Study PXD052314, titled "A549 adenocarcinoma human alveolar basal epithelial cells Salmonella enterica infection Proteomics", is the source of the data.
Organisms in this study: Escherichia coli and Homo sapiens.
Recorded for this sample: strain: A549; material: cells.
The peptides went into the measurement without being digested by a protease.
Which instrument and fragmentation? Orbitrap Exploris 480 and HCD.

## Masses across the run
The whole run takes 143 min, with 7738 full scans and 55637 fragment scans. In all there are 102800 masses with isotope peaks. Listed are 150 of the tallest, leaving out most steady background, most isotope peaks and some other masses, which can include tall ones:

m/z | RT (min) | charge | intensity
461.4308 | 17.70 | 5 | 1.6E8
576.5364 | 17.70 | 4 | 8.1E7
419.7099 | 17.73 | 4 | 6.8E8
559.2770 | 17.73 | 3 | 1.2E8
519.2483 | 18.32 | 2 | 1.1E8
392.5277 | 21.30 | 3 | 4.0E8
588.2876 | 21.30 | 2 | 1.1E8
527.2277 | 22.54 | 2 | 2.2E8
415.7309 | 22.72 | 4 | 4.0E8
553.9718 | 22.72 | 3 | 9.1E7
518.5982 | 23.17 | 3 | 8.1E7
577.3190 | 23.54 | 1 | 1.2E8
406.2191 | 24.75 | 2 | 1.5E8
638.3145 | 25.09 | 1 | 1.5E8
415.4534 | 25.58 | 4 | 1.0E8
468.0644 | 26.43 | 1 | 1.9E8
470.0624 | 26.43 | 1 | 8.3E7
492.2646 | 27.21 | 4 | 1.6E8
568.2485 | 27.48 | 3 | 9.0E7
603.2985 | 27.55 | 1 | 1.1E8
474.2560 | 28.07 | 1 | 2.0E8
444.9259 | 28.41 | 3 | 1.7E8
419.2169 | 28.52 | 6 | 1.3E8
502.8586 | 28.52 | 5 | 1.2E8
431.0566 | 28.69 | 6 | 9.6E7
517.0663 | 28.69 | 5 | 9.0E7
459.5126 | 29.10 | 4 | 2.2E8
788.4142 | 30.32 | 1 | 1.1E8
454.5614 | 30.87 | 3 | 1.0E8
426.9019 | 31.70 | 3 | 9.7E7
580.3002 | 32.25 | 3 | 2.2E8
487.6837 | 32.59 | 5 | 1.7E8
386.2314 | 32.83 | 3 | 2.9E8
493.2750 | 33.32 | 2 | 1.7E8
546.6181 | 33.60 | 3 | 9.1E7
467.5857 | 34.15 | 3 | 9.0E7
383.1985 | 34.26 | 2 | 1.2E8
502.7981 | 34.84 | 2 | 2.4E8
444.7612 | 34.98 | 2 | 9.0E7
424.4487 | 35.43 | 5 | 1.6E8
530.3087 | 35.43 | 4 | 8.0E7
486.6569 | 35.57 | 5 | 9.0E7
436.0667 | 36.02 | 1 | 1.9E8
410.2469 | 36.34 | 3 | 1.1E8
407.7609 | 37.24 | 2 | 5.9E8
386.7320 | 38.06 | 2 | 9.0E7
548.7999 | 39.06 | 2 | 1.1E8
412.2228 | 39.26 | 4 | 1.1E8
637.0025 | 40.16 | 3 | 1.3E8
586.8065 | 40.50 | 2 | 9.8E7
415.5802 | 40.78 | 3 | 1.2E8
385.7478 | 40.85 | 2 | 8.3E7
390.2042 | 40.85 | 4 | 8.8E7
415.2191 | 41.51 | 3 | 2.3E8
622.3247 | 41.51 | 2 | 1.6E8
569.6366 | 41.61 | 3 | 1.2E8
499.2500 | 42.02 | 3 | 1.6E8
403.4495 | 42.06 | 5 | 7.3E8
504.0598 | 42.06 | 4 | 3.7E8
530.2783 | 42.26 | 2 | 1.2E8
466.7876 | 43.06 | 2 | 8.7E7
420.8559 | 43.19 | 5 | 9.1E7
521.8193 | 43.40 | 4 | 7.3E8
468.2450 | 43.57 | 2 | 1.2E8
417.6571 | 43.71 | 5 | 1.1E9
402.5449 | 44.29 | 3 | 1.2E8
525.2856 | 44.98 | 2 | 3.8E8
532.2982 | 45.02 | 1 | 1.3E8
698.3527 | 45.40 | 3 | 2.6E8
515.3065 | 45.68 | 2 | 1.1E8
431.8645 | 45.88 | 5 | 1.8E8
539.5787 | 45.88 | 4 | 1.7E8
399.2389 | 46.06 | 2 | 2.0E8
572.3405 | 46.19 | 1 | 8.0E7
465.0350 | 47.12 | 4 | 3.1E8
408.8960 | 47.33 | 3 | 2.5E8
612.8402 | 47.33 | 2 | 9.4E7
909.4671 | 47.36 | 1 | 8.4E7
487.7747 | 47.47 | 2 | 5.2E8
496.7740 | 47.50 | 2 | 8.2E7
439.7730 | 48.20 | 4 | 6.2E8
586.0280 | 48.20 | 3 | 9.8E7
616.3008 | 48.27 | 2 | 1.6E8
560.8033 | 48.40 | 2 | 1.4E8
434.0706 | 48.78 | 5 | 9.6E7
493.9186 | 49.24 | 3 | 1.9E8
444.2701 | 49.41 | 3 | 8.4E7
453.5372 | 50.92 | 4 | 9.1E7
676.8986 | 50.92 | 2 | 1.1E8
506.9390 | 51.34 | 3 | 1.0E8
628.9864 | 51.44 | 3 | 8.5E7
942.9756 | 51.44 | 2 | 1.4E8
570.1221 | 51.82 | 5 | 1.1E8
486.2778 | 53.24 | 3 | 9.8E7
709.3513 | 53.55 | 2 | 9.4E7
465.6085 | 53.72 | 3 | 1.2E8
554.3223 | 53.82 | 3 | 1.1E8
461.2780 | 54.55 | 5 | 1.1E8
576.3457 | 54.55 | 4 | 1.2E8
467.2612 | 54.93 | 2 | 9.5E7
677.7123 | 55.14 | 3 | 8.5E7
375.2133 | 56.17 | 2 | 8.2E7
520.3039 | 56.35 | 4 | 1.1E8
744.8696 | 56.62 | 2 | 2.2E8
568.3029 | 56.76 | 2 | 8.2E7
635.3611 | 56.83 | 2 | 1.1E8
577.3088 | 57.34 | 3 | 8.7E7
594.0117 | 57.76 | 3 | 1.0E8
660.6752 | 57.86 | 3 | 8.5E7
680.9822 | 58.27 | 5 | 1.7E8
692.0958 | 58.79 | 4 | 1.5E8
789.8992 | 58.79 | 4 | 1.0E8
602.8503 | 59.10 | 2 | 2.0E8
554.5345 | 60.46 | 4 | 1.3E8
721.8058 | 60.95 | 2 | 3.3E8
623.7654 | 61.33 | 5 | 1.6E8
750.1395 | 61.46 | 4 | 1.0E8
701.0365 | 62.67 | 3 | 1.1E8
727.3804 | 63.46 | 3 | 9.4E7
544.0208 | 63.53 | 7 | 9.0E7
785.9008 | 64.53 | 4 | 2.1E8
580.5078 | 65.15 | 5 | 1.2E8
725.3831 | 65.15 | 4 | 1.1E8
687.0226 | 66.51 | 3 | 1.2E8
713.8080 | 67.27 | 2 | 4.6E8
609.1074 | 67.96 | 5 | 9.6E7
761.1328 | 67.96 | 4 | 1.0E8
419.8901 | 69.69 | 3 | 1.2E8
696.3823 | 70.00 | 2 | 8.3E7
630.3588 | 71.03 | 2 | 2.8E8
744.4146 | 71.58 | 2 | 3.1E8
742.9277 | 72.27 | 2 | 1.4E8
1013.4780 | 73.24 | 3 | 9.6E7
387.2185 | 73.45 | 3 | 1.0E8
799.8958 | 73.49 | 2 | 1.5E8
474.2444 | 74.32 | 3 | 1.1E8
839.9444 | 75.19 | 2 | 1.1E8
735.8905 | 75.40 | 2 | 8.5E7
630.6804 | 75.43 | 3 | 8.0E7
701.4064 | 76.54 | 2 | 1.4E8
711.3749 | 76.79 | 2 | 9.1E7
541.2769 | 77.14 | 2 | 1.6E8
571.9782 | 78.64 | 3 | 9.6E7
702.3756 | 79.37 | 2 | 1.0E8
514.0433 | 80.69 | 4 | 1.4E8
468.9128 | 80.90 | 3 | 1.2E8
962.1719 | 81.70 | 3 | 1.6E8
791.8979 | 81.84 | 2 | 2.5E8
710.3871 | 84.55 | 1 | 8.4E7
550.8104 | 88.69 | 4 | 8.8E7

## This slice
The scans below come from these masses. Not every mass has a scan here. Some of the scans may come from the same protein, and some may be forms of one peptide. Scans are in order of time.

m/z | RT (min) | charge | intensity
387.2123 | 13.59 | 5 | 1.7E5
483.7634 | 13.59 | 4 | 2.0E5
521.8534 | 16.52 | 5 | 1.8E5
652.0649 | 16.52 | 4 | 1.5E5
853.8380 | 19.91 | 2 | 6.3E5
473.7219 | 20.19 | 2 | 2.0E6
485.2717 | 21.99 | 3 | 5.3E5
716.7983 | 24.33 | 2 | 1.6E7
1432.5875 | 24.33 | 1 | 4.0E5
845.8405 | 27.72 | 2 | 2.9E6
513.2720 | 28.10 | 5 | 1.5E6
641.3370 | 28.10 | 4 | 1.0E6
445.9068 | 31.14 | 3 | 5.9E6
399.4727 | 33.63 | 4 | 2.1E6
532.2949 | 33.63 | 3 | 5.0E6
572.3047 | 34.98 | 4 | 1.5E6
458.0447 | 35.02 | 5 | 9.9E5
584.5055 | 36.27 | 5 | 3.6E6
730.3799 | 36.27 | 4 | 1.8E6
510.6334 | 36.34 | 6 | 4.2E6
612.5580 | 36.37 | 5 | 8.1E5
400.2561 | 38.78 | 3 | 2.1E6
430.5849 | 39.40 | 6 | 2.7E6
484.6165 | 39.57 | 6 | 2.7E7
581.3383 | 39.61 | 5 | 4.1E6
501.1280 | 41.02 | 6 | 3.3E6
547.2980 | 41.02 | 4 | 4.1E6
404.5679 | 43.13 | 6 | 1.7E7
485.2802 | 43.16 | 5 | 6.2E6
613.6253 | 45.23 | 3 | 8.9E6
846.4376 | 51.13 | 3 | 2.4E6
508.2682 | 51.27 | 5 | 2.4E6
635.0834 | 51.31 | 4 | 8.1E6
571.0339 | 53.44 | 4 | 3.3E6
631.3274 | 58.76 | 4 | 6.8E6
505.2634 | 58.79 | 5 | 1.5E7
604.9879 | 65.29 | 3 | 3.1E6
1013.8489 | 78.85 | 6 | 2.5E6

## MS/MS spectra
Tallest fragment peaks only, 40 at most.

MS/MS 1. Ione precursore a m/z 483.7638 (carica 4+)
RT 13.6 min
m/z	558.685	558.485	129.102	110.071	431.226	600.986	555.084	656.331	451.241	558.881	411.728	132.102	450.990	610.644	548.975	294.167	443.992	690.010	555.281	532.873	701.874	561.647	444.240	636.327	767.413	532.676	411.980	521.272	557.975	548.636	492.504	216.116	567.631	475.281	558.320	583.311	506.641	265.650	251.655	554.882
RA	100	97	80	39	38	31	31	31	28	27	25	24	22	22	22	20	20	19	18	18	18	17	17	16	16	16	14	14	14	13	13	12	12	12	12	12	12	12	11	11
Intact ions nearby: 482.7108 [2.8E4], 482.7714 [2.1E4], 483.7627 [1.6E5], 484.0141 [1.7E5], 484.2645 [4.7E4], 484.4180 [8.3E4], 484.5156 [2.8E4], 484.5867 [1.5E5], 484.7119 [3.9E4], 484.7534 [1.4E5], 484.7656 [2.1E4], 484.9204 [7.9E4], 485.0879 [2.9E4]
Peak labels: 132.10 is y1 +L | 767.41 is y6 | 701.87 is y11 2+ | 294.17 is b2 +RH | 431.23 is b3 +H | 216.12 is b3 2+ | 265.65 is b4 2+ +V | 475.28 is b7 2+ +YKK | 583.31 is b9 2+ +TD | 557.98 is b13 3+ | 600.99 is b14 3+ +E | 110.07 is imm(H)
Suggested sequence: RHHVYKKTDHRNVEL
Confidence: 99%
Source protein: U3 small nucleolar ribonucleoprotein protein IMP4 (IMP4, Q96G21)

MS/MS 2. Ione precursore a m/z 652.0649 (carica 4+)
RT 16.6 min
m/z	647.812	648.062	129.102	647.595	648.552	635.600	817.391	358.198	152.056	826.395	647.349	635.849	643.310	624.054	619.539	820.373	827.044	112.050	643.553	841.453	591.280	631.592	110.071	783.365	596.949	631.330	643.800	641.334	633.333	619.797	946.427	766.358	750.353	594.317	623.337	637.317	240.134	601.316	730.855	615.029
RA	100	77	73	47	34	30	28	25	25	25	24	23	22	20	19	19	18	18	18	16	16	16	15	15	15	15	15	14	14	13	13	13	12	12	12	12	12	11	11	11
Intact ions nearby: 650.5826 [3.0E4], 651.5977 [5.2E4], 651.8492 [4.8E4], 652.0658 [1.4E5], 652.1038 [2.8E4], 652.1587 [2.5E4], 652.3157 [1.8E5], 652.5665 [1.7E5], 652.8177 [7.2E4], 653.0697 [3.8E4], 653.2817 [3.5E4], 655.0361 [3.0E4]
Peak labels: 358.20 is y3 +PEI | 601.32 is y5 +DK | 817.39 is y7 +SE | 946.43 is y8 +E | 730.86 is y12 2+ | 783.37 is y19 3+ | 826.40 is y20 3+ +E | 637.32 is b10 2+ | 766.36 is b12 2+ +EE | 596.95 is b14 3+ +KE | 240.13 is b2-H2O | 647.81 is p-NH3 4+ | 648.06 is p-NH3 4+ isotope
Suggested sequence: KEDKEEEKEKEEKESEDKPEI
Confidence: 90%
Source protein: Heat shock protein HSP 90-alpha (HSP90AA1, P07900)

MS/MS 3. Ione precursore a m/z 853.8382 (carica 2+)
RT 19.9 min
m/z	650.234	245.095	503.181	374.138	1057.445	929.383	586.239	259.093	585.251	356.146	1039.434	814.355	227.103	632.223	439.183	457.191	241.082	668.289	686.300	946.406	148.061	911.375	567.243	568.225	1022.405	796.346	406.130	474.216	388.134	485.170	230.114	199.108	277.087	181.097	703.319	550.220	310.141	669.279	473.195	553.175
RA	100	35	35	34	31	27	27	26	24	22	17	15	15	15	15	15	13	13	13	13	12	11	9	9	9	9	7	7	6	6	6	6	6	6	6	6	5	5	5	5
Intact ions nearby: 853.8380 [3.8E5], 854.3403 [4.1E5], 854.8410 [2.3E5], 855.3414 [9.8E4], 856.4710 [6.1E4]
Peak labels: 148.06 is y1 +E | 553.18 is y4 +M(ox)EE | 650.23 is y5 +P | 227.10 is b2 +PE | 356.15 is b3 +E | 457.19 is b4 +T | 585.25 is b5 +Q | 686.30 is b6 +T | 814.36 is b7 +Q | 929.38 is b8 +D | 1057.45 is b9 +Q | 259.09 is y2-H2O | 388.13 is y3-H2O | 586.24 is y5-CH4SO | 632.22 is y5-H2O | 439.18 is b4-H2O | 567.24 is b5-H2O | 568.23 is b5-NH3 | 668.29 is b6-H2O | 669.28 is b6-NH3 | 796.35 is b7-H2O | 911.38 is b8-H2O | 1039.43 is b9-H2O | 199.11 is a2 | 230.11 is TQ internal | 245.10 is PM(ox) internal | 277.09 is M(ox)E internal | 374.14 is PM(ox)E internal | 406.13 is M(ox)EE internal | 503.18 is PM(ox)EE internal
Suggested sequence: PEETQTQDQPM(ox)EEE
Confidence: 99%
Source protein: Heat shock protein HSP 90-alpha (HSP90AA1, P07900) (or a close relative)

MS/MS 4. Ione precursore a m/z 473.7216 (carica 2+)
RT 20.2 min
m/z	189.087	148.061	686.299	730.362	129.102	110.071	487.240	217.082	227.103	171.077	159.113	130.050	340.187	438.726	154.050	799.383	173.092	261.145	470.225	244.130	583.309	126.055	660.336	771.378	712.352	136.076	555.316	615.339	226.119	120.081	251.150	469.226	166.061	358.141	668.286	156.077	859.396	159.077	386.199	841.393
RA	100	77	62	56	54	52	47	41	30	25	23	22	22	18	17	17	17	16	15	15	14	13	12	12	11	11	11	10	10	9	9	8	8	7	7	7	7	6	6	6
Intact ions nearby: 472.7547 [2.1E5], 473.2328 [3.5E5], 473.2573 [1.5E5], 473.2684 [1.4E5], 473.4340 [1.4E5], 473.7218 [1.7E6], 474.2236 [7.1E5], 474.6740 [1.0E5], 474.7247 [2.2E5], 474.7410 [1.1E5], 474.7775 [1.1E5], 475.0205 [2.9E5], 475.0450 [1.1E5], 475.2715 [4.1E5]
Peak labels: 148.06 is y1 +E | 261.15 is y2 +I | 487.24 is y4 +PE | 615.34 is y5 +K | 730.36 is y6 +D | 217.08 is b2 +SE | 686.30 is b6 | 799.38 is b7 +I | 130.05 is y1-H2O | 469.23 is y4-H2O | 712.35 is y6-H2O | 841.39 is y7-H2O | 668.29 is b6-H2O | 189.09 is a2 | 227.10 is PE internal | 244.13 is DK internal | 340.19 is PEI internal | 470.23 is EDKP internal
Suggested sequence: SEDKPEIE
Confidence: 99%
Source protein: Heat shock protein HSP 90-alpha (HSP90AA1, P07900)

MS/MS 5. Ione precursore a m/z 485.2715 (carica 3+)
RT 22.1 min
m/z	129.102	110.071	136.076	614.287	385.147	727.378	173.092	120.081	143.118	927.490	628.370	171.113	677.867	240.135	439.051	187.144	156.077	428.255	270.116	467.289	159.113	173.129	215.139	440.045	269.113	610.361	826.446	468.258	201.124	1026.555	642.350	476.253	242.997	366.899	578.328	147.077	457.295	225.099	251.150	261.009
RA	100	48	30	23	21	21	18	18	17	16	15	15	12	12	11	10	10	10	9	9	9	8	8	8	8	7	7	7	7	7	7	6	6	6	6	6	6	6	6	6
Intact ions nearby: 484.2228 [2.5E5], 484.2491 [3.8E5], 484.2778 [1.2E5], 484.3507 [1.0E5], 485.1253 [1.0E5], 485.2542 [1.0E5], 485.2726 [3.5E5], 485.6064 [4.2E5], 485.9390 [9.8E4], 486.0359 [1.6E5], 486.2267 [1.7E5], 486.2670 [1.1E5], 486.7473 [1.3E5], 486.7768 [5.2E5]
Peak labels: 385.15 is y3 +HND | 614.29 is y5 +TK | 727.38 is y6 +I | 826.45 is y7 +V | 927.49 is y8 +T | 1026.56 is y9 +V | 642.35 is y11 2+ +EK | 677.87 is y12 2+ +A | 171.11 is b2 +VA | 428.26 is b4 +EK | 628.37 is b6 +VT | 610.36 is b6-H2O | 143.12 is a2 | 173.13 is VT-CO internal | 187.14 is IT-CO internal | 201.12 is VT internal | 215.14 is IT internal | 110.07 is imm(H)
Suggested sequence: VAEKVTVITKHND
Confidence: 99%
Source protein: Heat shock protein HSP 90-alpha (HSP90AA1, P07900) (or a close relative)

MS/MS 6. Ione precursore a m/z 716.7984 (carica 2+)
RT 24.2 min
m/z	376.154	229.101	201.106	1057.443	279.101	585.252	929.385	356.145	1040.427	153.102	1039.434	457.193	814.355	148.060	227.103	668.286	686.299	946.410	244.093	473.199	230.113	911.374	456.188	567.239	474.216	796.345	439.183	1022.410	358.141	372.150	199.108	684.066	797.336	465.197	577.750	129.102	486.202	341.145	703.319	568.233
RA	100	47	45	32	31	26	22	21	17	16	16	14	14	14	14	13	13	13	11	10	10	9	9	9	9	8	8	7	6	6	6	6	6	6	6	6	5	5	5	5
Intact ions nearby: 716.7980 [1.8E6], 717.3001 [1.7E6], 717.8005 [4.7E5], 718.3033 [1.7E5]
Compared with scan 3, this peptide measures about 274.08 Da lighter. Shared peaks include that scan's b3, b4, b5, b6, b7, b8, b9 and y1. Shifted by that mass: that scan's y4 to 279.10 (y2 here), y5 to 376.15 (y3 here).
Peak labels: 148.06 is y1 +E | 279.10 is y2 +M | 376.15 is y3 +P | 227.10 is b2 +PE | 356.15 is b3 +E | 457.19 is b4 +T | 585.25 is b5 +Q | 686.30 is b6 +T | 814.36 is b7 +Q | 929.39 is b8 +D | 1057.44 is b9 +Q | 358.14 is y3-H2O | 486.20 is y4-H2O | 439.18 is b4-H2O | 567.24 is b5-H2O | 668.29 is b6-H2O | 796.35 is b7-H2O | 797.34 is b7-NH3 | 911.37 is b8-H2O | 1039.43 is b9-H2O | 199.11 is a2 | 201.11 is PM-CO internal | 229.10 is PM internal | 230.11 is TQ internal | 244.09 is QD internal | 341.15 is DQP internal | 372.15 is QDQ internal | 473.20 is QTQD internal
Suggested sequence: PEETQTQDQPME
Confidence: 99%
Source protein: Heat shock protein HSP 90-alpha (HSP90AA1, P07900) (or a close relative)

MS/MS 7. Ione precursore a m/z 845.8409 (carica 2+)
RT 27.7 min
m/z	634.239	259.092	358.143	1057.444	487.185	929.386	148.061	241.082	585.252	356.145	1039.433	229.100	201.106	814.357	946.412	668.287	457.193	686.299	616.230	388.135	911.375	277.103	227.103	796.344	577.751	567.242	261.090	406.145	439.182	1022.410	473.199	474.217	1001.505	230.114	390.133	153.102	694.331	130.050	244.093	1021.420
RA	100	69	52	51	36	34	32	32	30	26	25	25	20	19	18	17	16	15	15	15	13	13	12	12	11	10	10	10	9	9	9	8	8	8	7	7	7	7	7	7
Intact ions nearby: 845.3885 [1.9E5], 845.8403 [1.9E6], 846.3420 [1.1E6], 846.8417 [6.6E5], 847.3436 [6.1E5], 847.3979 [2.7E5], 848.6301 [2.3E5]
Compared with scan 3, this peptide measures about 15.99 Da lighter. The peaks in common include that scan's b3, b4, b5, b6, b7, b8, b9 and y1. Shifted by that mass: scan 3's y5 to 634.24.
Peak labels: 148.06 is y1 +E | 277.10 is y2 +E | 406.15 is y3 +E | 634.24 is y5 +PM | 227.10 is b2 +PE | 356.15 is b3 +E | 457.19 is b4 +T | 585.25 is b5 +Q | 686.30 is b6 +T | 814.36 is b7 +Q | 929.39 is b8 +D | 1057.44 is b9 +Q | 130.05 is y1-H2O | 259.09 is y2-H2O | 388.14 is y3-H2O | 616.23 is y5-H2O | 439.18 is b4-H2O | 567.24 is b5-H2O | 668.29 is b6-H2O | 796.34 is b7-H2O | 911.38 is b8-H2O | 1039.43 is b9-H2O | 201.11 is PM-CO internal | 229.10 is PM internal | 230.11 is TQ internal | 244.09 is QD internal | 261.09 is ME internal | 358.14 is PME internal | 390.13 is MEE internal | 473.20 is QTQD internal | 487.19 is PMEE internal
Suggested sequence: PEETQTQDQPMEEE
Confidence: 99%
Source protein: Heat shock protein HSP 90-alpha (HSP90AA1, P07900) (or a close relative)

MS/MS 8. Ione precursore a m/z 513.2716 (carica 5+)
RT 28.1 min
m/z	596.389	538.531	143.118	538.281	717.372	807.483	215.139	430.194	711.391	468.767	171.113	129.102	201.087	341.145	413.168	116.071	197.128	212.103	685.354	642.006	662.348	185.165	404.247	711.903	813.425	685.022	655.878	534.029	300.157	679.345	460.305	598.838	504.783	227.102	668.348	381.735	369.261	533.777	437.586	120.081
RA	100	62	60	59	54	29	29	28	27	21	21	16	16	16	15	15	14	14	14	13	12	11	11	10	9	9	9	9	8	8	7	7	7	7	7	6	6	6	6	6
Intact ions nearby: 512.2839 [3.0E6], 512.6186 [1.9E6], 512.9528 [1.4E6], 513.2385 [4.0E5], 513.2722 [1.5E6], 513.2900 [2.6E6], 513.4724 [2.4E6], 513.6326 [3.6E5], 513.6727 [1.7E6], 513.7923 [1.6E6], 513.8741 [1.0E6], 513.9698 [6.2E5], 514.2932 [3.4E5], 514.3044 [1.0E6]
Peak labels: 642.01 is y15 3+ | 685.02 is y16 3+ +E | 717.37 is y17 3+ +P | 171.11 is b2 +GL | 300.16 is b3 +E | 143.12 is a2 | 120.08 is imm(F) | 685.35 is y16 3+ isotope
Suggested sequence: GLELPEDEEEKKKQEEKKTKF
Confidence: 90%
Source protein: Heat shock protein HSP 90-alpha (HSP90AA1, P07900) (or a close relative)
Probable second peptide in the scan: VIRVQPNEA (2+, m/z 513.29): 369.26 is b3 | 430.19 is y4 | 596.39 is b5 | 807.48 is b7 | 813.43 is y7

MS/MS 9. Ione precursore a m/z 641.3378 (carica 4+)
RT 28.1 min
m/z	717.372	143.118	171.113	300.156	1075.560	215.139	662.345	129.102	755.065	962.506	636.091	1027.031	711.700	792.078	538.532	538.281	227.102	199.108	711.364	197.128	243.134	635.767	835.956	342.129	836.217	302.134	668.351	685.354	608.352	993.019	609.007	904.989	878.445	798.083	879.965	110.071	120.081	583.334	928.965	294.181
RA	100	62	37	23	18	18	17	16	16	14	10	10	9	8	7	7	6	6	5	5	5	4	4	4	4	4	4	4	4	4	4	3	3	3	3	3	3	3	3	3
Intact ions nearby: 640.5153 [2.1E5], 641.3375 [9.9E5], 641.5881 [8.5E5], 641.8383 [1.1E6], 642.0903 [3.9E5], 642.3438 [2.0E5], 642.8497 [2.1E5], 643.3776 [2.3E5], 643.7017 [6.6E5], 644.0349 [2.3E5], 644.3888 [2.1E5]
Same neutral mass as scan 8, at another charge and at about the same time. Recurring here: that scan's b2, b3 and y17 3+.
Peak labels: 294.18 is y2 +KF | 583.33 is y9 2+ | 904.99 is y14 2+ | 962.51 is y15 2+ +D | 1027.03 is y16 2+ +E | 1075.56 is y17 2+ +P | 717.37 is y17 3+ | 755.07 is y18 3+ +L | 798.08 is y19 3+ +E | 171.11 is b2 +GL | 300.16 is b3 +E | 143.12 is a2 | 199.11 is PE-CO internal | 215.14 is LE-CO internal | 227.10 is PE internal | 243.13 is LE internal | 342.13 is PED internal | 120.08 is imm(F)
Suggested sequence: GLELPEDEEEKKKQEEKKTKF
Confidence: 90%
Source protein: Heat shock protein HSP 90-alpha (HSP90AA1, P07900) (or a close relative)

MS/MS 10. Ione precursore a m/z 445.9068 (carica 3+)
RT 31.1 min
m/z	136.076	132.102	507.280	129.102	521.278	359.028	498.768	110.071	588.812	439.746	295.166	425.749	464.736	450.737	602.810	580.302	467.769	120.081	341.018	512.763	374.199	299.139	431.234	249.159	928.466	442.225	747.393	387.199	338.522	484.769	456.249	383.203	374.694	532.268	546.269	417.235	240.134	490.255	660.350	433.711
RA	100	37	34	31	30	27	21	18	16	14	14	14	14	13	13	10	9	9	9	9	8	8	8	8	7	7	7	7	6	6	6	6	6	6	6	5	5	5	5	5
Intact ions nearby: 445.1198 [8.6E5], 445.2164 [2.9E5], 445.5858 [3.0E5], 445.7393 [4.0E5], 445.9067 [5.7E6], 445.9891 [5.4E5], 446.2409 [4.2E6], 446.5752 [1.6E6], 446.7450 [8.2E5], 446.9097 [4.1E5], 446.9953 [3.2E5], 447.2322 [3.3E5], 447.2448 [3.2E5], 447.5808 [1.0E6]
Peak labels: 132.10 is y1 +I | 295.17 is y2 +Y | 383.20 is b6 2+ | 439.75 is b7 2+ +I | 521.28 is b8 2+ +Y | 602.81 is b9 2+ +Y | 240.13 is b2-H2O | 747.39 is b6-H2O | 374.20 is b6-H2O 2+ | 374.69 is b6-NH3 2+ | 431.23 is b7-NH3 2+ | 512.76 is b8-NH3 2+ | 110.07 is imm(H) | 136.08 is imm(Y)
Suggested sequence: KENQKHIYYI
Confidence: 90%
Source protein: Heat shock protein HSP 90-alpha (HSP90AA1, P07900)

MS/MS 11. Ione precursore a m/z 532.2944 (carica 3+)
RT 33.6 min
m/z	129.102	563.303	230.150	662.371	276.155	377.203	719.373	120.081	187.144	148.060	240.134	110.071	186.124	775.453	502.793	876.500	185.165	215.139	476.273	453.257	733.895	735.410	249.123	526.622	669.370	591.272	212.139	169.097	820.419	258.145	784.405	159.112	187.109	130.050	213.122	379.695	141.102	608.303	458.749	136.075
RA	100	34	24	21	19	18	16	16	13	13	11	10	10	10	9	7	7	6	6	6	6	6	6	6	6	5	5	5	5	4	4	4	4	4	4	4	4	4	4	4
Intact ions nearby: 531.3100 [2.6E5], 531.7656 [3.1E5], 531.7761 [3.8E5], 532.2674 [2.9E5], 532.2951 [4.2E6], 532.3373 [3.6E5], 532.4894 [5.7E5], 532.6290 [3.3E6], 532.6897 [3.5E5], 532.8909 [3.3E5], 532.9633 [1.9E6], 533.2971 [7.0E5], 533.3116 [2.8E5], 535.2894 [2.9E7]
Peak labels: 148.06 is y1 +E | 276.16 is y2 +K | 377.20 is y3 +T | 476.27 is y4 +V | 563.30 is y5 +S | 662.37 is y6 +V | 775.45 is y7 +L | 876.50 is y8 +T | 669.37 is y12 2+ | 733.90 is y13 2+ +E | 258.15 is b2 +KE | 591.27 is b5 +FEG | 719.37 is b6 +K | 820.42 is b7 +T | 130.05 is y1-H2O | 240.13 is b2-H2O | 230.15 is a2 | 526.62 is p-NH3 3+ | 159.11 is VS-CO internal | 169.10 is VS-H2O internal | 186.12 is GK internal | 187.11 is VS internal | 187.14 is TL-CO internal | 215.14 is TL internal | 120.08 is imm(F)
Suggested sequence: KEFEGKTLVSVTKE
Confidence: 99%
Source protein: Heat shock protein HSP 90-alpha (HSP90AA1, P07900) (or a close relative)

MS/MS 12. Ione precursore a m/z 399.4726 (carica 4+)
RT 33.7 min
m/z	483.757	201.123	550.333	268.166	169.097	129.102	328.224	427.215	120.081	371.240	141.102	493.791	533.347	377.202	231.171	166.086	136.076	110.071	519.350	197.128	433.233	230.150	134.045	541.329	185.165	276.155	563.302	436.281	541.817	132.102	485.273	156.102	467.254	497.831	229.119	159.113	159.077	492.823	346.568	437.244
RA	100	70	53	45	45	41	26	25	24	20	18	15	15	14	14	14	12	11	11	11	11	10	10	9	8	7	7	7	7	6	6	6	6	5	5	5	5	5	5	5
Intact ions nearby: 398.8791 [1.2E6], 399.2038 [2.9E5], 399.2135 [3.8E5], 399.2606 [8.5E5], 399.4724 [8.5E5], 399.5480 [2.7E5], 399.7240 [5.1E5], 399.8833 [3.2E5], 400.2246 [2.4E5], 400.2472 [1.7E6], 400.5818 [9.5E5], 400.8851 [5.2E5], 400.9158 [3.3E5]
Same neutral mass as scan 11, in a different charge state and at about the same time. The peaks in common include that scan's y2, y3 and y5.
Peak labels: 276.16 is y2 +KE | 377.20 is y3 +T | 563.30 is y5 +SV | 467.25 is b8 2+ | 493.79 is y9-H2O 2+ | 230.15 is a2 | 120.08 is imm(F)
Suggested sequence: KEFEGKTLVSVTKE
Confidence: 90%
Source protein: Heat shock protein HSP 90-alpha (HSP90AA1, P07900) (or a close relative)

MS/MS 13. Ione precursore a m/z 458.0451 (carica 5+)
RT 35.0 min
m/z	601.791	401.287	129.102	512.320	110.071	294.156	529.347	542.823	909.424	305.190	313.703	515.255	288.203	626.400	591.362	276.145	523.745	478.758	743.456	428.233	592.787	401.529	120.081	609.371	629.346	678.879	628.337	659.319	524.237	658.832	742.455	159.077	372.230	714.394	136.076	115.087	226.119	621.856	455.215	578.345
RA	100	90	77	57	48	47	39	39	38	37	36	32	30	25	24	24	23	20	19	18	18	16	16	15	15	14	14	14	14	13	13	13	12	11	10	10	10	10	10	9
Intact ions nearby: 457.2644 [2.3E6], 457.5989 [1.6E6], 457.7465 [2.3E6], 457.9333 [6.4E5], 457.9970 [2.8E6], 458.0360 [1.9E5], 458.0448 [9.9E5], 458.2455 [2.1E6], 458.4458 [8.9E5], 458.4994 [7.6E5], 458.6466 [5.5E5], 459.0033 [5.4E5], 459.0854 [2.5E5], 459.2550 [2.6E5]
Peak labels: 542.82 is y8 2+ | 578.35 is y9 2+ +A | 621.86 is y10 2+ +S | 678.88 is y11 2+ +N | 714.39 is y12 2+ +A | 159.08 is b2 +TG | 601.79 is b12 2+ | 592.79 is b12-H2O 2+ | 110.07 is imm(H) | 120.08 is imm(F)
Suggested sequence: TGETKDQVANSAFVERLRKH
Confidence: 90%
Source protein: Heat shock protein HSP 90-alpha (HSP90AA1, P07900)
Probable second peptide in the scan: GVHPKQAHTMDPQLRL (4+, m/z 457.75): 288.20 is y2 | 294.16 is b3 | 401.29 is y3 | 529.35 is y4 | 626.40 is y5

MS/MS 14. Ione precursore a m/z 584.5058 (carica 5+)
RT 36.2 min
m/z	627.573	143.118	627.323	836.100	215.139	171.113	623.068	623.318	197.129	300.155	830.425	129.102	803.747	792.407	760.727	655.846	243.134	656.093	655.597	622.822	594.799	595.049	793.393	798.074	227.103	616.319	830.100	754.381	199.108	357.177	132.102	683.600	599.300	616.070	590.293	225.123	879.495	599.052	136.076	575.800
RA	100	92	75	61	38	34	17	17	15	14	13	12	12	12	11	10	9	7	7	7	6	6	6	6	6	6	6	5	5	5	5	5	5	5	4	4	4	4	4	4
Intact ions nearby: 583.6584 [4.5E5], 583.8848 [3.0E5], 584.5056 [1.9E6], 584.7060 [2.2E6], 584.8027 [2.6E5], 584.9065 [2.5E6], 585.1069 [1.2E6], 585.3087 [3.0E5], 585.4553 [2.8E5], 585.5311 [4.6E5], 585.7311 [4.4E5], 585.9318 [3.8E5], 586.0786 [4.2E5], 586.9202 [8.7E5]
Relative to scan 9, the neutral mass is about 356.17 Da heavier. Recurring here: that scan's b2 and b3. Moved by the same mass, divided by the ion's charge: scan 9's y17 3+ to 836.10 (y20 3+ here).
Peak labels: 132.10 is y1 +L | 879.50 is y7 | 760.73 is y18 3+ | 803.75 is y19 3+ +E | 836.10 is y20 3+ +P | 171.11 is b2 +GL | 300.16 is b3 +E | 357.18 is y3-H2O | 754.38 is b13-H2O 2+ | 143.12 is a2
Suggested sequence: GLELPEDEEEKKKQEEKKTKFENL
Confidence: 90%
Source protein: Heat shock protein HSP 90-alpha (HSP90AA1, P07900) (or a close relative)

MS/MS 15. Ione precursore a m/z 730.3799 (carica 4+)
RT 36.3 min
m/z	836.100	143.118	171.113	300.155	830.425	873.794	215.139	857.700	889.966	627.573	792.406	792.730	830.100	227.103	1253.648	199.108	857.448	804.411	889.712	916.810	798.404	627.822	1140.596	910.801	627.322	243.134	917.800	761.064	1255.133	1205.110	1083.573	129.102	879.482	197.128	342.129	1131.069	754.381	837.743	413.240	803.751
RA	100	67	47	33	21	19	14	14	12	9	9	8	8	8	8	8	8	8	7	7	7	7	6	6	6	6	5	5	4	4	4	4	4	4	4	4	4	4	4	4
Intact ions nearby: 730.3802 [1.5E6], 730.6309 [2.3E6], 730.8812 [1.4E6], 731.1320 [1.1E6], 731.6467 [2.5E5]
The same neutral mass as scan 14, in a different charge state and at about the same time. Recurring here: that scan's b2, b3, y7, y19 3+ and y20 3+.
Peak labels: 879.48 is y7 | 1140.60 is y18 2+ | 1205.11 is y19 2+ +E | 803.75 is y19 3+ | 1253.65 is y20 2+ +P | 836.10 is y20 3+ | 873.79 is y21 3+ +L | 916.81 is y22 3+ +E | 171.11 is b2 +GL | 300.16 is b3 +E | 413.24 is b4 +L | 754.38 is b13-H2O 2+ | 143.12 is a2 | 199.11 is PE-CO internal | 215.14 is LE-CO internal | 227.10 is PE internal | 243.13 is LE internal | 342.13 is PED internal
Suggested sequence: GLELPEDEEEKKKQEEKKTKFENL
Confidence: 90%
Source protein: Heat shock protein HSP 90-alpha (HSP90AA1, P07900) (or a close relative)

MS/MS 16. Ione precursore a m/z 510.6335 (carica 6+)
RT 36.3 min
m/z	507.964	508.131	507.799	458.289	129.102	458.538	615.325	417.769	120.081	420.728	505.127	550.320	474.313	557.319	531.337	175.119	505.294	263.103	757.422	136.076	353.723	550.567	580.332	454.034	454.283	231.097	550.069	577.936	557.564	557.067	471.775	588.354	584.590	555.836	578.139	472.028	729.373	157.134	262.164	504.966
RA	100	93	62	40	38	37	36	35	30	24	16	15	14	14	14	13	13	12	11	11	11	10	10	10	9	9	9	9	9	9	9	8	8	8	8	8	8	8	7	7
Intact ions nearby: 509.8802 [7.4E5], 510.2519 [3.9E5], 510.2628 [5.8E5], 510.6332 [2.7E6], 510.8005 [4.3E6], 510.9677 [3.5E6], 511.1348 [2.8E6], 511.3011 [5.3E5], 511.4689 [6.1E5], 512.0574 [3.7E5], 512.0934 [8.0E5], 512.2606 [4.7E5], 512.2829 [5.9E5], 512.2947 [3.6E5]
Peak labels: 175.12 is y1 +R | 353.72 is y5 2+ | 417.77 is y6 2+ +K | 474.31 is y7 2+ +I | 531.34 is y8 2+ +N | 588.35 is y9 2+ +N | 420.73 is b7 2+ | 615.33 is b10 2+ +LFE | 507.80 is p-NH3 6+ | 120.08 is imm(F) | 136.08 is imm(Y) | 507.96 is p-NH3 6+ isotope | 508.13 is p-NH3 6+ 2nd isotope
Suggested sequence: PRRAPFDLFENRKKKNNIKLYVRR
Confidence: 90%
Source protein: Heat shock protein HSP 90-alpha (HSP90AA1, P07900)

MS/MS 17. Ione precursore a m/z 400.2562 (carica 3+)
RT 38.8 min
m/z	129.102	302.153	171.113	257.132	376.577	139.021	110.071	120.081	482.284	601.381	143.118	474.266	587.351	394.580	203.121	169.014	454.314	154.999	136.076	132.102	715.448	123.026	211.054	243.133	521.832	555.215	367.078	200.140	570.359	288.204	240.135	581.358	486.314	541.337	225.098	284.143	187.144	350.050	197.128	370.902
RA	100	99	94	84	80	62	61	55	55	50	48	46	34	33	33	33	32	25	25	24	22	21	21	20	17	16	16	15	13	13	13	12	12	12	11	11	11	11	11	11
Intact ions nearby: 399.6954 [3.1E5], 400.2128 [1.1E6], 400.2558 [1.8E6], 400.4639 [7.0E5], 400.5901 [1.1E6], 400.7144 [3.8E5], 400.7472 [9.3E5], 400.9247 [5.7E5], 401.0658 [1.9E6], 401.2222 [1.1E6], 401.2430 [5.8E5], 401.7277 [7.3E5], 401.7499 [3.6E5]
Peak labels: 486.31 is y8 2+ | 521.83 is y9 2+ +A | 454.31 is b4 | 601.38 is b5 +F | 482.28 is y4-NH3 | 581.36 is y5-NH3 | 394.58 is p-NH3 3+ | 120.08 is imm(F)
Suggested sequence: RALLFVPRRA
Confidence: 90%
Source protein: Heat shock protein HSP 90-alpha (HSP90AA1, P07900)

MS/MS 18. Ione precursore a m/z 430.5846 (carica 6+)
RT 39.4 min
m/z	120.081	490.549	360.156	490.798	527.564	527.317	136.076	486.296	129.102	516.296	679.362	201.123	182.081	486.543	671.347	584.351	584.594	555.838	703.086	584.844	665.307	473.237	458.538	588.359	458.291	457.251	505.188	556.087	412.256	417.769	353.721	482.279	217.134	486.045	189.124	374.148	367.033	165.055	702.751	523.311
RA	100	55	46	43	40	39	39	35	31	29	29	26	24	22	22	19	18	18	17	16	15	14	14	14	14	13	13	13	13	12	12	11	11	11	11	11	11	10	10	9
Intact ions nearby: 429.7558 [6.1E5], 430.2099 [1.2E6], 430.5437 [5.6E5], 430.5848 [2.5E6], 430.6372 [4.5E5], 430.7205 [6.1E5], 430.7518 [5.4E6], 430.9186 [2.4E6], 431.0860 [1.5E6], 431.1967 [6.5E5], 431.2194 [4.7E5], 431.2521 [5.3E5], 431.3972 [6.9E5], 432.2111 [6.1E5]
Against scan 16, the neutral mass is about 480.29 Da lighter. Recurring here: scan 16's y5 2+, y6 2+ and y9 2+.
Peak labels: 353.72 is y5 2+ | 417.77 is y6 2+ +K | 588.36 is y9 2+ +NNI | 702.75 is y16 3+ | 360.16 is b3 +PFD | 473.24 is b4 +L | 217.13 is a2 | 120.08 is imm(F) | 136.08 is imm(Y) | 703.09 is y16 3+ isotope
Suggested sequence: PFDLFENRKKKNNIKLYVRR
Confidence: 90%
Source protein: Heat shock protein HSP 90-alpha (HSP90AA1, P07900)

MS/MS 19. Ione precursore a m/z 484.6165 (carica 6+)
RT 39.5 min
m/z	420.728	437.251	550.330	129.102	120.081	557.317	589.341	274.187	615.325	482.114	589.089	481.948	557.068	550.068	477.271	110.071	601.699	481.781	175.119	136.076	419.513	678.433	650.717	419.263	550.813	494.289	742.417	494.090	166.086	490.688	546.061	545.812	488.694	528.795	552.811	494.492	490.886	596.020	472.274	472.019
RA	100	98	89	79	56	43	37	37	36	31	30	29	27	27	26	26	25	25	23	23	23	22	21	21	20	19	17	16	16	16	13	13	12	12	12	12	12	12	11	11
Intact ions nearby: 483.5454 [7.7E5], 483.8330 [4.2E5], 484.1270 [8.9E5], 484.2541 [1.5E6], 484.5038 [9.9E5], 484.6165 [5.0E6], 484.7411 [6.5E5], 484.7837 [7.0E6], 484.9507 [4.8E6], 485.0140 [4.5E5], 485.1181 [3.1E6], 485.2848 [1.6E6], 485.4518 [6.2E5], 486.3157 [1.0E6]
Against scan 16, this peptide measures about 156.10 Da lighter. The peaks in common include that scan's b7 2+, b10 2+ and y1.
Peak labels: 175.12 is y1 +R | 274.19 is y2 +V | 437.25 is y3 +Y | 550.33 is y4 +L | 678.43 is y5 +K | 601.70 is y14 3+ | 650.72 is y15 3+ +F | 420.73 is b7 2+ | 477.27 is b8 2+ +L | 615.33 is b10 2+ +FE | 742.42 is b18 3+ | 481.78 is p-NH3 6+ | 120.08 is imm(F) | 136.08 is imm(Y) | 481.95 is p-NH3 6+ isotope | 482.11 is p-NH3 6+ 2nd isotope
Suggested sequence: PRRAPFDLFENRKKKNNIKLYVR
Confidence: 90%
Source protein: Heat shock protein HSP 90-alpha (HSP90AA1, P07900)

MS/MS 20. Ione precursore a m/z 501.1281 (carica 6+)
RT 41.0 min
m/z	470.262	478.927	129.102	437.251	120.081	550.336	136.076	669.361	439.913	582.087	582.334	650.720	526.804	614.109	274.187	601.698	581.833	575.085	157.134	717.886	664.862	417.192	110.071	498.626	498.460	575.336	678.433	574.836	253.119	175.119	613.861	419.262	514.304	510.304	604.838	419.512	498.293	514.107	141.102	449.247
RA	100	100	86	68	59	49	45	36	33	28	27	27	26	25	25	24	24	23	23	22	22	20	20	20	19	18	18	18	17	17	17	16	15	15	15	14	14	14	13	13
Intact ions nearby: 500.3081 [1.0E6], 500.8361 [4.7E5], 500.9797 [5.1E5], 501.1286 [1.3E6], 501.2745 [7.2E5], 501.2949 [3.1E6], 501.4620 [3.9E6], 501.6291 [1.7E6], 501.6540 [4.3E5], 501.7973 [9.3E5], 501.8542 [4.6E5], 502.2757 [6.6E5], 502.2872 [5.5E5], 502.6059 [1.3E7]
Against scan 19, the neutral mass is about 99.07 Da heavier. The peaks in common include scan 19's y1, y2, y3, y4, y5, y14 3+ and y15 3+. Shifted by that mass, divided by the ion's charge: scan 19's b7 2+ to 470.26 (b8 2+ here), b8 2+ to 526.80 (b9 2+ here), b10 2+ to 664.86 (b11 2+ here).
Peak labels: 175.12 is y1 +R | 274.19 is y2 +V | 437.25 is y3 +Y | 550.34 is y4 +L | 678.43 is y5 +K | 510.30 is y8 2+ +NNI | 601.70 is y14 3+ | 650.72 is y15 3+ +F | 470.26 is b8 2+ | 526.80 is b9 2+ +L | 664.86 is b11 2+ +FE | 498.29 is p-NH3 6+ | 120.08 is imm(F) | 136.08 is imm(Y) | 498.46 is p-NH3 6+ isotope | 498.63 is p-NH3 6+ 2nd isotope
Suggested sequence: VPRRAPFDLFENRKKKNNIKLYVR
Confidence: 90%
Source protein: Heat shock protein HSP 90-alpha (HSP90AA1, P07900)

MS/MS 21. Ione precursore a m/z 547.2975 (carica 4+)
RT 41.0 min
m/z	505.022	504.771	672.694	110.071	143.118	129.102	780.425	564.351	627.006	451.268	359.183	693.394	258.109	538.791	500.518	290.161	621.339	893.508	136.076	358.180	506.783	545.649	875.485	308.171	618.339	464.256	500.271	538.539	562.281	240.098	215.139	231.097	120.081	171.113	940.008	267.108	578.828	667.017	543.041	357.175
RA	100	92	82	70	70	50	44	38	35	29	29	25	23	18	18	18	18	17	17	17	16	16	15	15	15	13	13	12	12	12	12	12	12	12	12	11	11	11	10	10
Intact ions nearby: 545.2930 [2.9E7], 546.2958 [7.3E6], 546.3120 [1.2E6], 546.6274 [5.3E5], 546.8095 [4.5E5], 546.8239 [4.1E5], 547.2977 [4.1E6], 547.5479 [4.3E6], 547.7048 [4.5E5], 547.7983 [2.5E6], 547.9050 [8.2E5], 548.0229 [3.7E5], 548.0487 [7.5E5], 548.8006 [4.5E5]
Peak labels: 451.27 is y3 +LRY | 564.35 is y4 +L | 693.39 is y5 +E | 780.43 is y6 +S | 893.51 is y7 +L | 545.65 is y13 3+ | 875.49 is y14 2+ +D | 940.01 is y15 2+ +E | 627.01 is y15 3+ | 672.69 is y16 3+ +H | 504.77 is y16 4+ | 171.11 is b2 +GI | 308.17 is b3 +H | 290.16 is b3-H2O | 143.12 is a2 | 543.04 is p-NH3 4+ | 267.11 is HE internal | 110.07 is imm(H) | 136.08 is imm(Y) | 505.02 is y16 4+ isotope
Suggested sequence: GIHEDSQNRKKLSELLRY
Confidence: 99%
Source protein: Heat shock protein HSP 90-alpha (HSP90AA1, P07900)

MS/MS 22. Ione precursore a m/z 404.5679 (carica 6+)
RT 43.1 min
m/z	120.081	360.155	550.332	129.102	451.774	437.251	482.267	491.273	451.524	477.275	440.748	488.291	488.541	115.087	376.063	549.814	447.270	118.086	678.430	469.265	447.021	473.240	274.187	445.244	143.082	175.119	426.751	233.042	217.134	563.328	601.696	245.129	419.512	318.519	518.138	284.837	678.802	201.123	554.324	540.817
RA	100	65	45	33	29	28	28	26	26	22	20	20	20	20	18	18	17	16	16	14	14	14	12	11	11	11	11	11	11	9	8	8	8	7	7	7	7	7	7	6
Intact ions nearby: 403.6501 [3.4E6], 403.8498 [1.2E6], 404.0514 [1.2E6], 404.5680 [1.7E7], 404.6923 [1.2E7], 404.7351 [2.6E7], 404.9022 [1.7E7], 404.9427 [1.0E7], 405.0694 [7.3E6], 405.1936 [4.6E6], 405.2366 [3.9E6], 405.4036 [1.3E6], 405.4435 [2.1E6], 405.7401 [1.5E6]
Compared with scan 19, the neutral mass is about 480.29 Da lighter. Shared peaks include scan 19's y1, y2, y3, y4, y5 and y14 3+.
Peak labels: 175.12 is y1 +R | 274.19 is y2 +V | 437.25 is y3 +Y | 550.33 is y4 +L | 678.43 is y5 +K | 601.70 is y14 3+ | 245.13 is b2 +PF | 360.16 is b3 +D | 473.24 is b4 +L | 217.13 is a2 | 445.24 is a4 | 120.08 is imm(F)
Suggested sequence: PFDLFENRKKKNNIKLYVR
Confidence: 99%
Source protein: Heat shock protein HSP 90-alpha (HSP90AA1, P07900)

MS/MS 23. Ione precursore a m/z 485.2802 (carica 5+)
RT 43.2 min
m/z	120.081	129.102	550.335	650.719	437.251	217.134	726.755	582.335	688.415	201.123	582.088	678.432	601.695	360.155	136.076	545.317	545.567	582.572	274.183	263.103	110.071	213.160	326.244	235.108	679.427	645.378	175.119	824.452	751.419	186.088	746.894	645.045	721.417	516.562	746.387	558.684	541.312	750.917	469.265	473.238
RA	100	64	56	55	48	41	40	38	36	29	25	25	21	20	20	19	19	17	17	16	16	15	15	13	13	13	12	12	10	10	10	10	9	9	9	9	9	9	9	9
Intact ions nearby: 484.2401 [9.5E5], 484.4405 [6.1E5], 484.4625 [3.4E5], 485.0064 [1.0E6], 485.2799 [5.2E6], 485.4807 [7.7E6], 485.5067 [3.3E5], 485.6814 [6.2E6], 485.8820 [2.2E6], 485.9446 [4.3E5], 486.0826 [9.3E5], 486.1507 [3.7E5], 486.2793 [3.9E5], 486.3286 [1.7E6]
The same neutral mass as scan 22, at another charge and at about the same time. The peaks in common include scan 22's b3, b4, y1, y3, y4, y5 and y14 3+.
Peak labels: 175.12 is y1 +R | 437.25 is y3 +YV | 550.34 is y4 +L | 678.43 is y5 +K | 558.68 is y13 3+ | 601.70 is y14 3+ +E | 650.72 is y15 3+ +F | 688.42 is y16 3+ +L | 726.76 is y17 3+ +D | 360.16 is b3 +PFD | 473.24 is b4 +L | 217.13 is a2 | 235.11 is FD-CO internal | 263.10 is FD internal | 120.08 is imm(F) | 136.08 is imm(Y)
Suggested sequence: PFDLFENRKKKNNIKLYVR
Confidence: 99%
Source protein: Heat shock protein HSP 90-alpha (HSP90AA1, P07900)

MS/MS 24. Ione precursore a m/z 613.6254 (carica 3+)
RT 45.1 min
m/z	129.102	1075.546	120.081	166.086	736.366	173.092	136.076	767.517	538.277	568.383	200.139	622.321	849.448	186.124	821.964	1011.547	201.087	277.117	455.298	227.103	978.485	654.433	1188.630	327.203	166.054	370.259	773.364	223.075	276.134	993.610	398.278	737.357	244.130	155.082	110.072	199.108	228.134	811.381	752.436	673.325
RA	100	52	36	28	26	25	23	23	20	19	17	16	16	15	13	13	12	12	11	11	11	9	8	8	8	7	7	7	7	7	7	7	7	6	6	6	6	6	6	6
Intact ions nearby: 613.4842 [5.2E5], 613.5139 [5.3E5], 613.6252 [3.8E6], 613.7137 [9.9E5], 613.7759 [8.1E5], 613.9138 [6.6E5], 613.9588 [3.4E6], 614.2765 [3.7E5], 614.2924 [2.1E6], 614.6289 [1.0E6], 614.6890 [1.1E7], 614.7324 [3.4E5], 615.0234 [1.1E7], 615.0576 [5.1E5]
Peak labels: 166.09 is y1 +F | 201.09 is b2 +AE | 773.36 is b12 2+ | 276.13 is y2-H2O | 277.12 is y2-NH3 | 811.38 is y12-NH3 2+ | 173.09 is a2 | 120.08 is imm(F) | 136.08 is imm(Y)
Suggested sequence: AEDKENYKKFYEQF
Confidence: 60%
Other contenders: something else (confidence 40%)
Source protein: Heat shock protein HSP 90-alpha (HSP90AA1, P07900), if the peptide is right

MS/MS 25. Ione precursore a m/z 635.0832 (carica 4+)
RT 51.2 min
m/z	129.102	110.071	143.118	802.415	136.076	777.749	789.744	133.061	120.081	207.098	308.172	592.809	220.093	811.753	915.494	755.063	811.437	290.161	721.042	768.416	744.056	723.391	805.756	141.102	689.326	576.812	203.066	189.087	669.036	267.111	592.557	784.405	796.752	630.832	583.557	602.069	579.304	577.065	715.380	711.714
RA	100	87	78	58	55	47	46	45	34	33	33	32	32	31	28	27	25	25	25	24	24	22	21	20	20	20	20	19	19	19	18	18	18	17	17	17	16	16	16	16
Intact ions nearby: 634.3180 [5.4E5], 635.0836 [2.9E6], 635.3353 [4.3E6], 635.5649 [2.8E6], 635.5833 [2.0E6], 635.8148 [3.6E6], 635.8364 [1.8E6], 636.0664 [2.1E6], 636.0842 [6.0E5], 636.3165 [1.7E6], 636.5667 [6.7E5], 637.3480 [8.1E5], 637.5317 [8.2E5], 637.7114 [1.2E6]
Compared with scan 21, the neutral mass is about 351.14 Da heavier. Recurring here: that scan's b3. Shifted by that mass, divided by the ion's charge: that scan's y3 to 802.42 (y6 here), y4 to 915.49 (y7 here), y15 3+ to 744.06 (y18 3+ here), y16 3+ to 789.74 (y19 3+ here), y16 4+ to 592.56 (y19 4+ here).
Peak labels: 207.10 is y2 +TS | 689.33 is y5 +RYY | 802.42 is y6 +L | 915.49 is y7 +L | 744.06 is y18 3+ | 789.74 is y19 3+ +H | 592.56 is y19 4+ | 308.17 is b3 +GIH | 579.30 is b15 3+ | 669.04 is b17 3+ +LR | 723.39 is b18 3+ +Y | 777.75 is b19 3+ +Y | 811.44 is b20 3+ +T | 189.09 is y2-H2O | 784.41 is y6-H2O | 290.16 is b3-H2O | 143.12 is a2 | 630.83 is p-NH3 4+ | 203.07 is DS internal | 267.11 is HE internal | 110.07 is imm(H) | 136.08 is imm(Y) | 592.81 is y19 4+ isotope
Suggested sequence: GIHEDSQNRKKLSELLRYYTS
Confidence: 90%
Source protein: Heat shock protein HSP 90-alpha (HSP90AA1, P07900)

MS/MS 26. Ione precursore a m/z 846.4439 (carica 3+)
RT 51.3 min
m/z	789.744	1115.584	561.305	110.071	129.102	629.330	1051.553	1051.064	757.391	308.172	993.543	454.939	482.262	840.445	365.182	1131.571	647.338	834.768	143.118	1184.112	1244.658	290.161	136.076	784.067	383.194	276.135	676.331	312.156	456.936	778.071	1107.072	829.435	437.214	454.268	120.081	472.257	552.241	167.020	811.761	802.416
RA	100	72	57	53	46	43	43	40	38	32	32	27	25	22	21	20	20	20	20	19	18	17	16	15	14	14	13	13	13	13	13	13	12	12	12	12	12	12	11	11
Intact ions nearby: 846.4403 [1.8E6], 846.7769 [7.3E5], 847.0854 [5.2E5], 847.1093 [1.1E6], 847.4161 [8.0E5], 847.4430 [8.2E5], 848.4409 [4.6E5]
The same neutral mass as scan 25, in a different charge state and at about the same time. Shared peaks include that scan's b3, y6 and y19 3+.
Peak labels: 802.42 is y6 | 1131.57 is y9 +SEL | 1244.66 is y10 +L | 993.54 is y16 2+ | 1051.06 is y17 2+ +D | 1115.58 is y18 2+ +E | 1184.11 is y19 2+ +H | 789.74 is y19 3+ | 308.17 is b3 +GIH | 437.21 is b4 +E | 552.24 is b5 +D | 647.34 is b11 2+ | 1107.07 is y18-NH3 2+ | 290.16 is b3-H2O | 143.12 is a2 | 840.45 is p-H2O 3+ | 110.07 is imm(H) | 136.08 is imm(Y)
Suggested sequence: GIHEDSQNRKKLSELLRYYTS
Confidence: 90%
Source protein: Heat shock protein HSP 90-alpha (HSP90AA1, P07900)

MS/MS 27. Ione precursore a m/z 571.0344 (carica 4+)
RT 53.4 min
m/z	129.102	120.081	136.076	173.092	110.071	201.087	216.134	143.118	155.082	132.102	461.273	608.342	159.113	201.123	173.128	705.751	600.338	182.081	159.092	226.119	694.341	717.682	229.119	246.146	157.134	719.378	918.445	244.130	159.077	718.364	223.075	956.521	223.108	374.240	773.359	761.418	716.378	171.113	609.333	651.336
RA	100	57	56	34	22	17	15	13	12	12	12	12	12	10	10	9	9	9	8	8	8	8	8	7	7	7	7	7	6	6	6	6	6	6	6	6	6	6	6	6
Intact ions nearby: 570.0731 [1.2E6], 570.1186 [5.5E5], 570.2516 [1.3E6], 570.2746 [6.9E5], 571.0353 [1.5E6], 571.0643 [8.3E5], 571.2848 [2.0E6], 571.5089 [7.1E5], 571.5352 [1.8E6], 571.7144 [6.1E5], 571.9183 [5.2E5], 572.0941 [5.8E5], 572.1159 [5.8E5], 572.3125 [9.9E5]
Peak labels: 132.10 is y1 +I | 246.15 is y2 +N | 374.24 is y3 +K | 461.27 is y4 +S | 608.34 is y5 +F | 201.09 is b2 +AE | 773.36 is b12 2+ | 229.12 is y2-NH3 | 719.38 is y6-NH3 | 173.09 is a2 | 216.13 is SK internal | 244.13 is DK internal | 120.08 is imm(F) | 136.08 is imm(Y)
Suggested sequence: AEDKENYKKFYEQFSKNI
Confidence: 90%
Source protein: Heat shock protein HSP 90-alpha (HSP90AA1, P07900)

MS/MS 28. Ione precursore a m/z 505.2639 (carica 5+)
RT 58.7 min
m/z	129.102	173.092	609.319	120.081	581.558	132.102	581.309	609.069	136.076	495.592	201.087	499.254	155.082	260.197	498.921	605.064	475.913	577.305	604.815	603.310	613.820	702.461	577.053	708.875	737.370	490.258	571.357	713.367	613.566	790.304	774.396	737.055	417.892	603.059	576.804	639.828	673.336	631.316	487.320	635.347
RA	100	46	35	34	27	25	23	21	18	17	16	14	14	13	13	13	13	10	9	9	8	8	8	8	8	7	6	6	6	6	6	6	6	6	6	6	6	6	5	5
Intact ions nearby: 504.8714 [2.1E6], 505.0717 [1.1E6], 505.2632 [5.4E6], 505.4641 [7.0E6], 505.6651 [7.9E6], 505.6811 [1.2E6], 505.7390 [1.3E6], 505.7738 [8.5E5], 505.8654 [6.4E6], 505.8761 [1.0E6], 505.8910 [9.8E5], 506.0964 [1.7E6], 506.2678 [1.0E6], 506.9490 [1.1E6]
Against scan 27, the neutral mass is about 241.17 Da heavier. Shared peaks include that scan's b2 and y1. Moved by the same mass: scan 27's y2 to 487.32 (y4 here).
Peak labels: 132.10 is y1 +L | 260.20 is y2 +K | 487.32 is y4 +NI | 635.35 is y10 2+ | 708.88 is y11 2+ +F | 201.09 is b2 +AE | 173.09 is a2 | 120.08 is imm(F) | 136.08 is imm(Y)
Suggested sequence: AEDKENYKKFYEQFSKNIKL
Confidence: 90%
Source protein: Heat shock protein HSP 90-alpha (HSP90AA1, P07900)

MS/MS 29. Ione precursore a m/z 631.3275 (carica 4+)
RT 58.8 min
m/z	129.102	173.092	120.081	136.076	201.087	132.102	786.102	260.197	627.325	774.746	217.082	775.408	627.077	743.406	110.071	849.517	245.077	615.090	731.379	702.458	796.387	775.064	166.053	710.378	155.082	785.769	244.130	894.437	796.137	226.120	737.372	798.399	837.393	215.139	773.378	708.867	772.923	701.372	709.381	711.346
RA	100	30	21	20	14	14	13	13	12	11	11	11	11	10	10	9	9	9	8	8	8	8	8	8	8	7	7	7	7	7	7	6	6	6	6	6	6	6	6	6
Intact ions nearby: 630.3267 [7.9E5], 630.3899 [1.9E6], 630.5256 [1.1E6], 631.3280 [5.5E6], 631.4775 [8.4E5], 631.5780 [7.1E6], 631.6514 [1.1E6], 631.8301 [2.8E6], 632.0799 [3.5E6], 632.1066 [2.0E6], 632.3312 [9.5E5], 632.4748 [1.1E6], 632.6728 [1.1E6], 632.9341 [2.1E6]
Same neutral mass as scan 28, at another charge and at about the same time. Recurring here: scan 28's b2, y1, y2 and y11 2+.
Peak labels: 132.10 is y1 +L | 260.20 is y2 +K | 702.46 is y6 | 849.52 is y7 +F | 708.87 is y11 2+ | 772.92 is y12 2+ +K | 774.75 is y18 3+ | 201.09 is b2 +AE | 773.38 is b12 2+ | 837.39 is b13 2+ +Q | 173.09 is a2 | 627.08 is p-NH3 4+ | 120.08 is imm(F) | 136.08 is imm(Y) | 627.33 is p-NH3 4+ isotope
Suggested sequence: AEDKENYKKFYEQFSKNIKL
Confidence: 90%
Source protein: Heat shock protein HSP 90-alpha (HSP90AA1, P07900)

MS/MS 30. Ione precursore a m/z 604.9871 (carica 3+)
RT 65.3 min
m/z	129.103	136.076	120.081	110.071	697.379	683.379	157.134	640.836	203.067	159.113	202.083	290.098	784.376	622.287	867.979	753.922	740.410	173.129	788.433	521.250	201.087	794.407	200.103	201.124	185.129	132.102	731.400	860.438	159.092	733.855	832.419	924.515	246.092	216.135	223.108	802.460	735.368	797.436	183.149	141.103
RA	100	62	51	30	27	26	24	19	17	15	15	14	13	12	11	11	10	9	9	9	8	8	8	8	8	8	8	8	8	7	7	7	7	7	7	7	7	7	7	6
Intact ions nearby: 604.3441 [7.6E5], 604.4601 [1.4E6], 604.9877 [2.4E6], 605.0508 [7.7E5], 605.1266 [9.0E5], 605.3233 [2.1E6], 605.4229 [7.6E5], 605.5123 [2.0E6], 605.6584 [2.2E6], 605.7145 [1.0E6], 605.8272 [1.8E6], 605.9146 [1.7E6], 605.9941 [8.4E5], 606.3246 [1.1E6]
Peak labels: 622.29 is b5 | 735.37 is b6 +I | 640.84 is b10 2+ | 697.38 is b11 2+ +L | 753.92 is b12 2+ +I | 797.44 is b13 2+ +S | 202.08 is y2-H2O | 203.07 is y2-NH3 | 290.10 is y3-NH3 | 788.43 is b13-H2O 2+ | 223.11 is a2 | 173.13 is IS-CO internal | 201.12 is IS internal | 120.08 is imm(F) | 136.08 is imm(Y)
Suggested sequence: YSNKEIFLRELISNS
Confidence: 90%
Source protein: Heat shock protein HSP 90-alpha (HSP90AA1, P07900) (or a close relative)

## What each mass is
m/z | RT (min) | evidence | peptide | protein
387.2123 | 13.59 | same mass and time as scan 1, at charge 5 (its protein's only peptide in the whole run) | RHHVYKKTDHRNVEL | IMP4 (rests on one peptide)
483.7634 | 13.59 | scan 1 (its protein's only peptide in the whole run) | RHHVYKKTDHRNVEL | IMP4 (rests on one peptide)
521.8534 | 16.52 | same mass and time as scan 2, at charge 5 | KEDKEEEKEKEEKESEDKPEI | HSP90AA1
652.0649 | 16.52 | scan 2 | KEDKEEEKEKEEKESEDKPEI | HSP90AA1
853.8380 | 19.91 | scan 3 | PEETQTQDQPM(ox)EEE | HSP90AA1 (or a close relative)
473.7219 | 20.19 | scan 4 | SEDKPEIE | HSP90AA1
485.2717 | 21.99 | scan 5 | VAEKVTVITKHND | HSP90AA1 (or a close relative)
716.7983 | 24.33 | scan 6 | PEETQTQDQPME | HSP90AA1 (or a close relative)
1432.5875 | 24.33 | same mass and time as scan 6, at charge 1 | PEETQTQDQPME | HSP90AA1 (or a close relative)
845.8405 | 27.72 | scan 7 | PEETQTQDQPMEEE | HSP90AA1 (or a close relative)
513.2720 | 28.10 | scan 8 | GLELPEDEEEKKKQEEKKTKF | HSP90AA1 (or a close relative)
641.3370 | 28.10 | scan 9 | GLELPEDEEEKKKQEEKKTKF | HSP90AA1 (or a close relative)
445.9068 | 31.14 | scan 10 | KENQKHIYYI | HSP90AA1
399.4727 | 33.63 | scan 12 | KEFEGKTLVSVTKE | HSP90AA1 (or a close relative)
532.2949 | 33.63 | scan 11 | KEFEGKTLVSVTKE | HSP90AA1 (or a close relative)
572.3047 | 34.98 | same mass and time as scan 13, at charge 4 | TGETKDQVANSAFVERLRKH | HSP90AA1
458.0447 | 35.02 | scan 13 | TGETKDQVANSAFVERLRKH | HSP90AA1
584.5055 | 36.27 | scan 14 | GLELPEDEEEKKKQEEKKTKFENL | HSP90AA1 (or a close relative)
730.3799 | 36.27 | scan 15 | GLELPEDEEEKKKQEEKKTKFENL | HSP90AA1 (or a close relative)
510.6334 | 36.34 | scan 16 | PRRAPFDLFENRKKKNNIKLYVRR | HSP90AA1
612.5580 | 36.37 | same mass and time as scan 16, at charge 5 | PRRAPFDLFENRKKKNNIKLYVRR | HSP90AA1
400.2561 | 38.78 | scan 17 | RALLFVPRRA | HSP90AA1
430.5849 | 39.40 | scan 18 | PFDLFENRKKKNNIKLYVRR | HSP90AA1
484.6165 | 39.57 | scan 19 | PRRAPFDLFENRKKKNNIKLYVR | HSP90AA1
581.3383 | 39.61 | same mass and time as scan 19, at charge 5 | PRRAPFDLFENRKKKNNIKLYVR | HSP90AA1
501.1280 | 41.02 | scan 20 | VPRRAPFDLFENRKKKNNIKLYVR | HSP90AA1
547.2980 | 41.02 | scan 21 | GIHEDSQNRKKLSELLRY | HSP90AA1
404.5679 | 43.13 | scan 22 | PFDLFENRKKKNNIKLYVR | HSP90AA1
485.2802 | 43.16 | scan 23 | PFDLFENRKKKNNIKLYVR | HSP90AA1
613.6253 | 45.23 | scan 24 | AEDKENYKKFYEQF (uncertain) | HSP90AA1, if the peptide is right
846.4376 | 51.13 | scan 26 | GIHEDSQNRKKLSELLRYYTS | HSP90AA1
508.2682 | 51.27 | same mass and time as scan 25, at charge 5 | GIHEDSQNRKKLSELLRYYTS | HSP90AA1
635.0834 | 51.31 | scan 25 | GIHEDSQNRKKLSELLRYYTS | HSP90AA1
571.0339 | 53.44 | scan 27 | AEDKENYKKFYEQFSKNI | HSP90AA1
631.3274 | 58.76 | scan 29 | AEDKENYKKFYEQFSKNIKL | HSP90AA1
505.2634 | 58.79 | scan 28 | AEDKENYKKFYEQFSKNIKL | HSP90AA1
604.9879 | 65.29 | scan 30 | YSNKEIFLRELISNS | HSP90AA1 (or a close relative)
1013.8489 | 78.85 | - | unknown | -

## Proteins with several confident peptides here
- Scans 2, 3, 4, 5, 6, 7, 8, 9, 10, 11, 12, 13, 14, 15, 16, 17, 18, 19, 20, 21, 22, 23, 25, 26, 27, 28, 29 and 30: 21 peptides of Heat shock protein HSP 90-alpha (HSP90AA1, P07900). These scans cover residues 2-15, 38-52, 144-156, 238-259, 338-367, 428-468, 485-514 and 534-571 of its 732 residues. 7 of the peptides could also come from a close relative. Scan 24 may belong here too.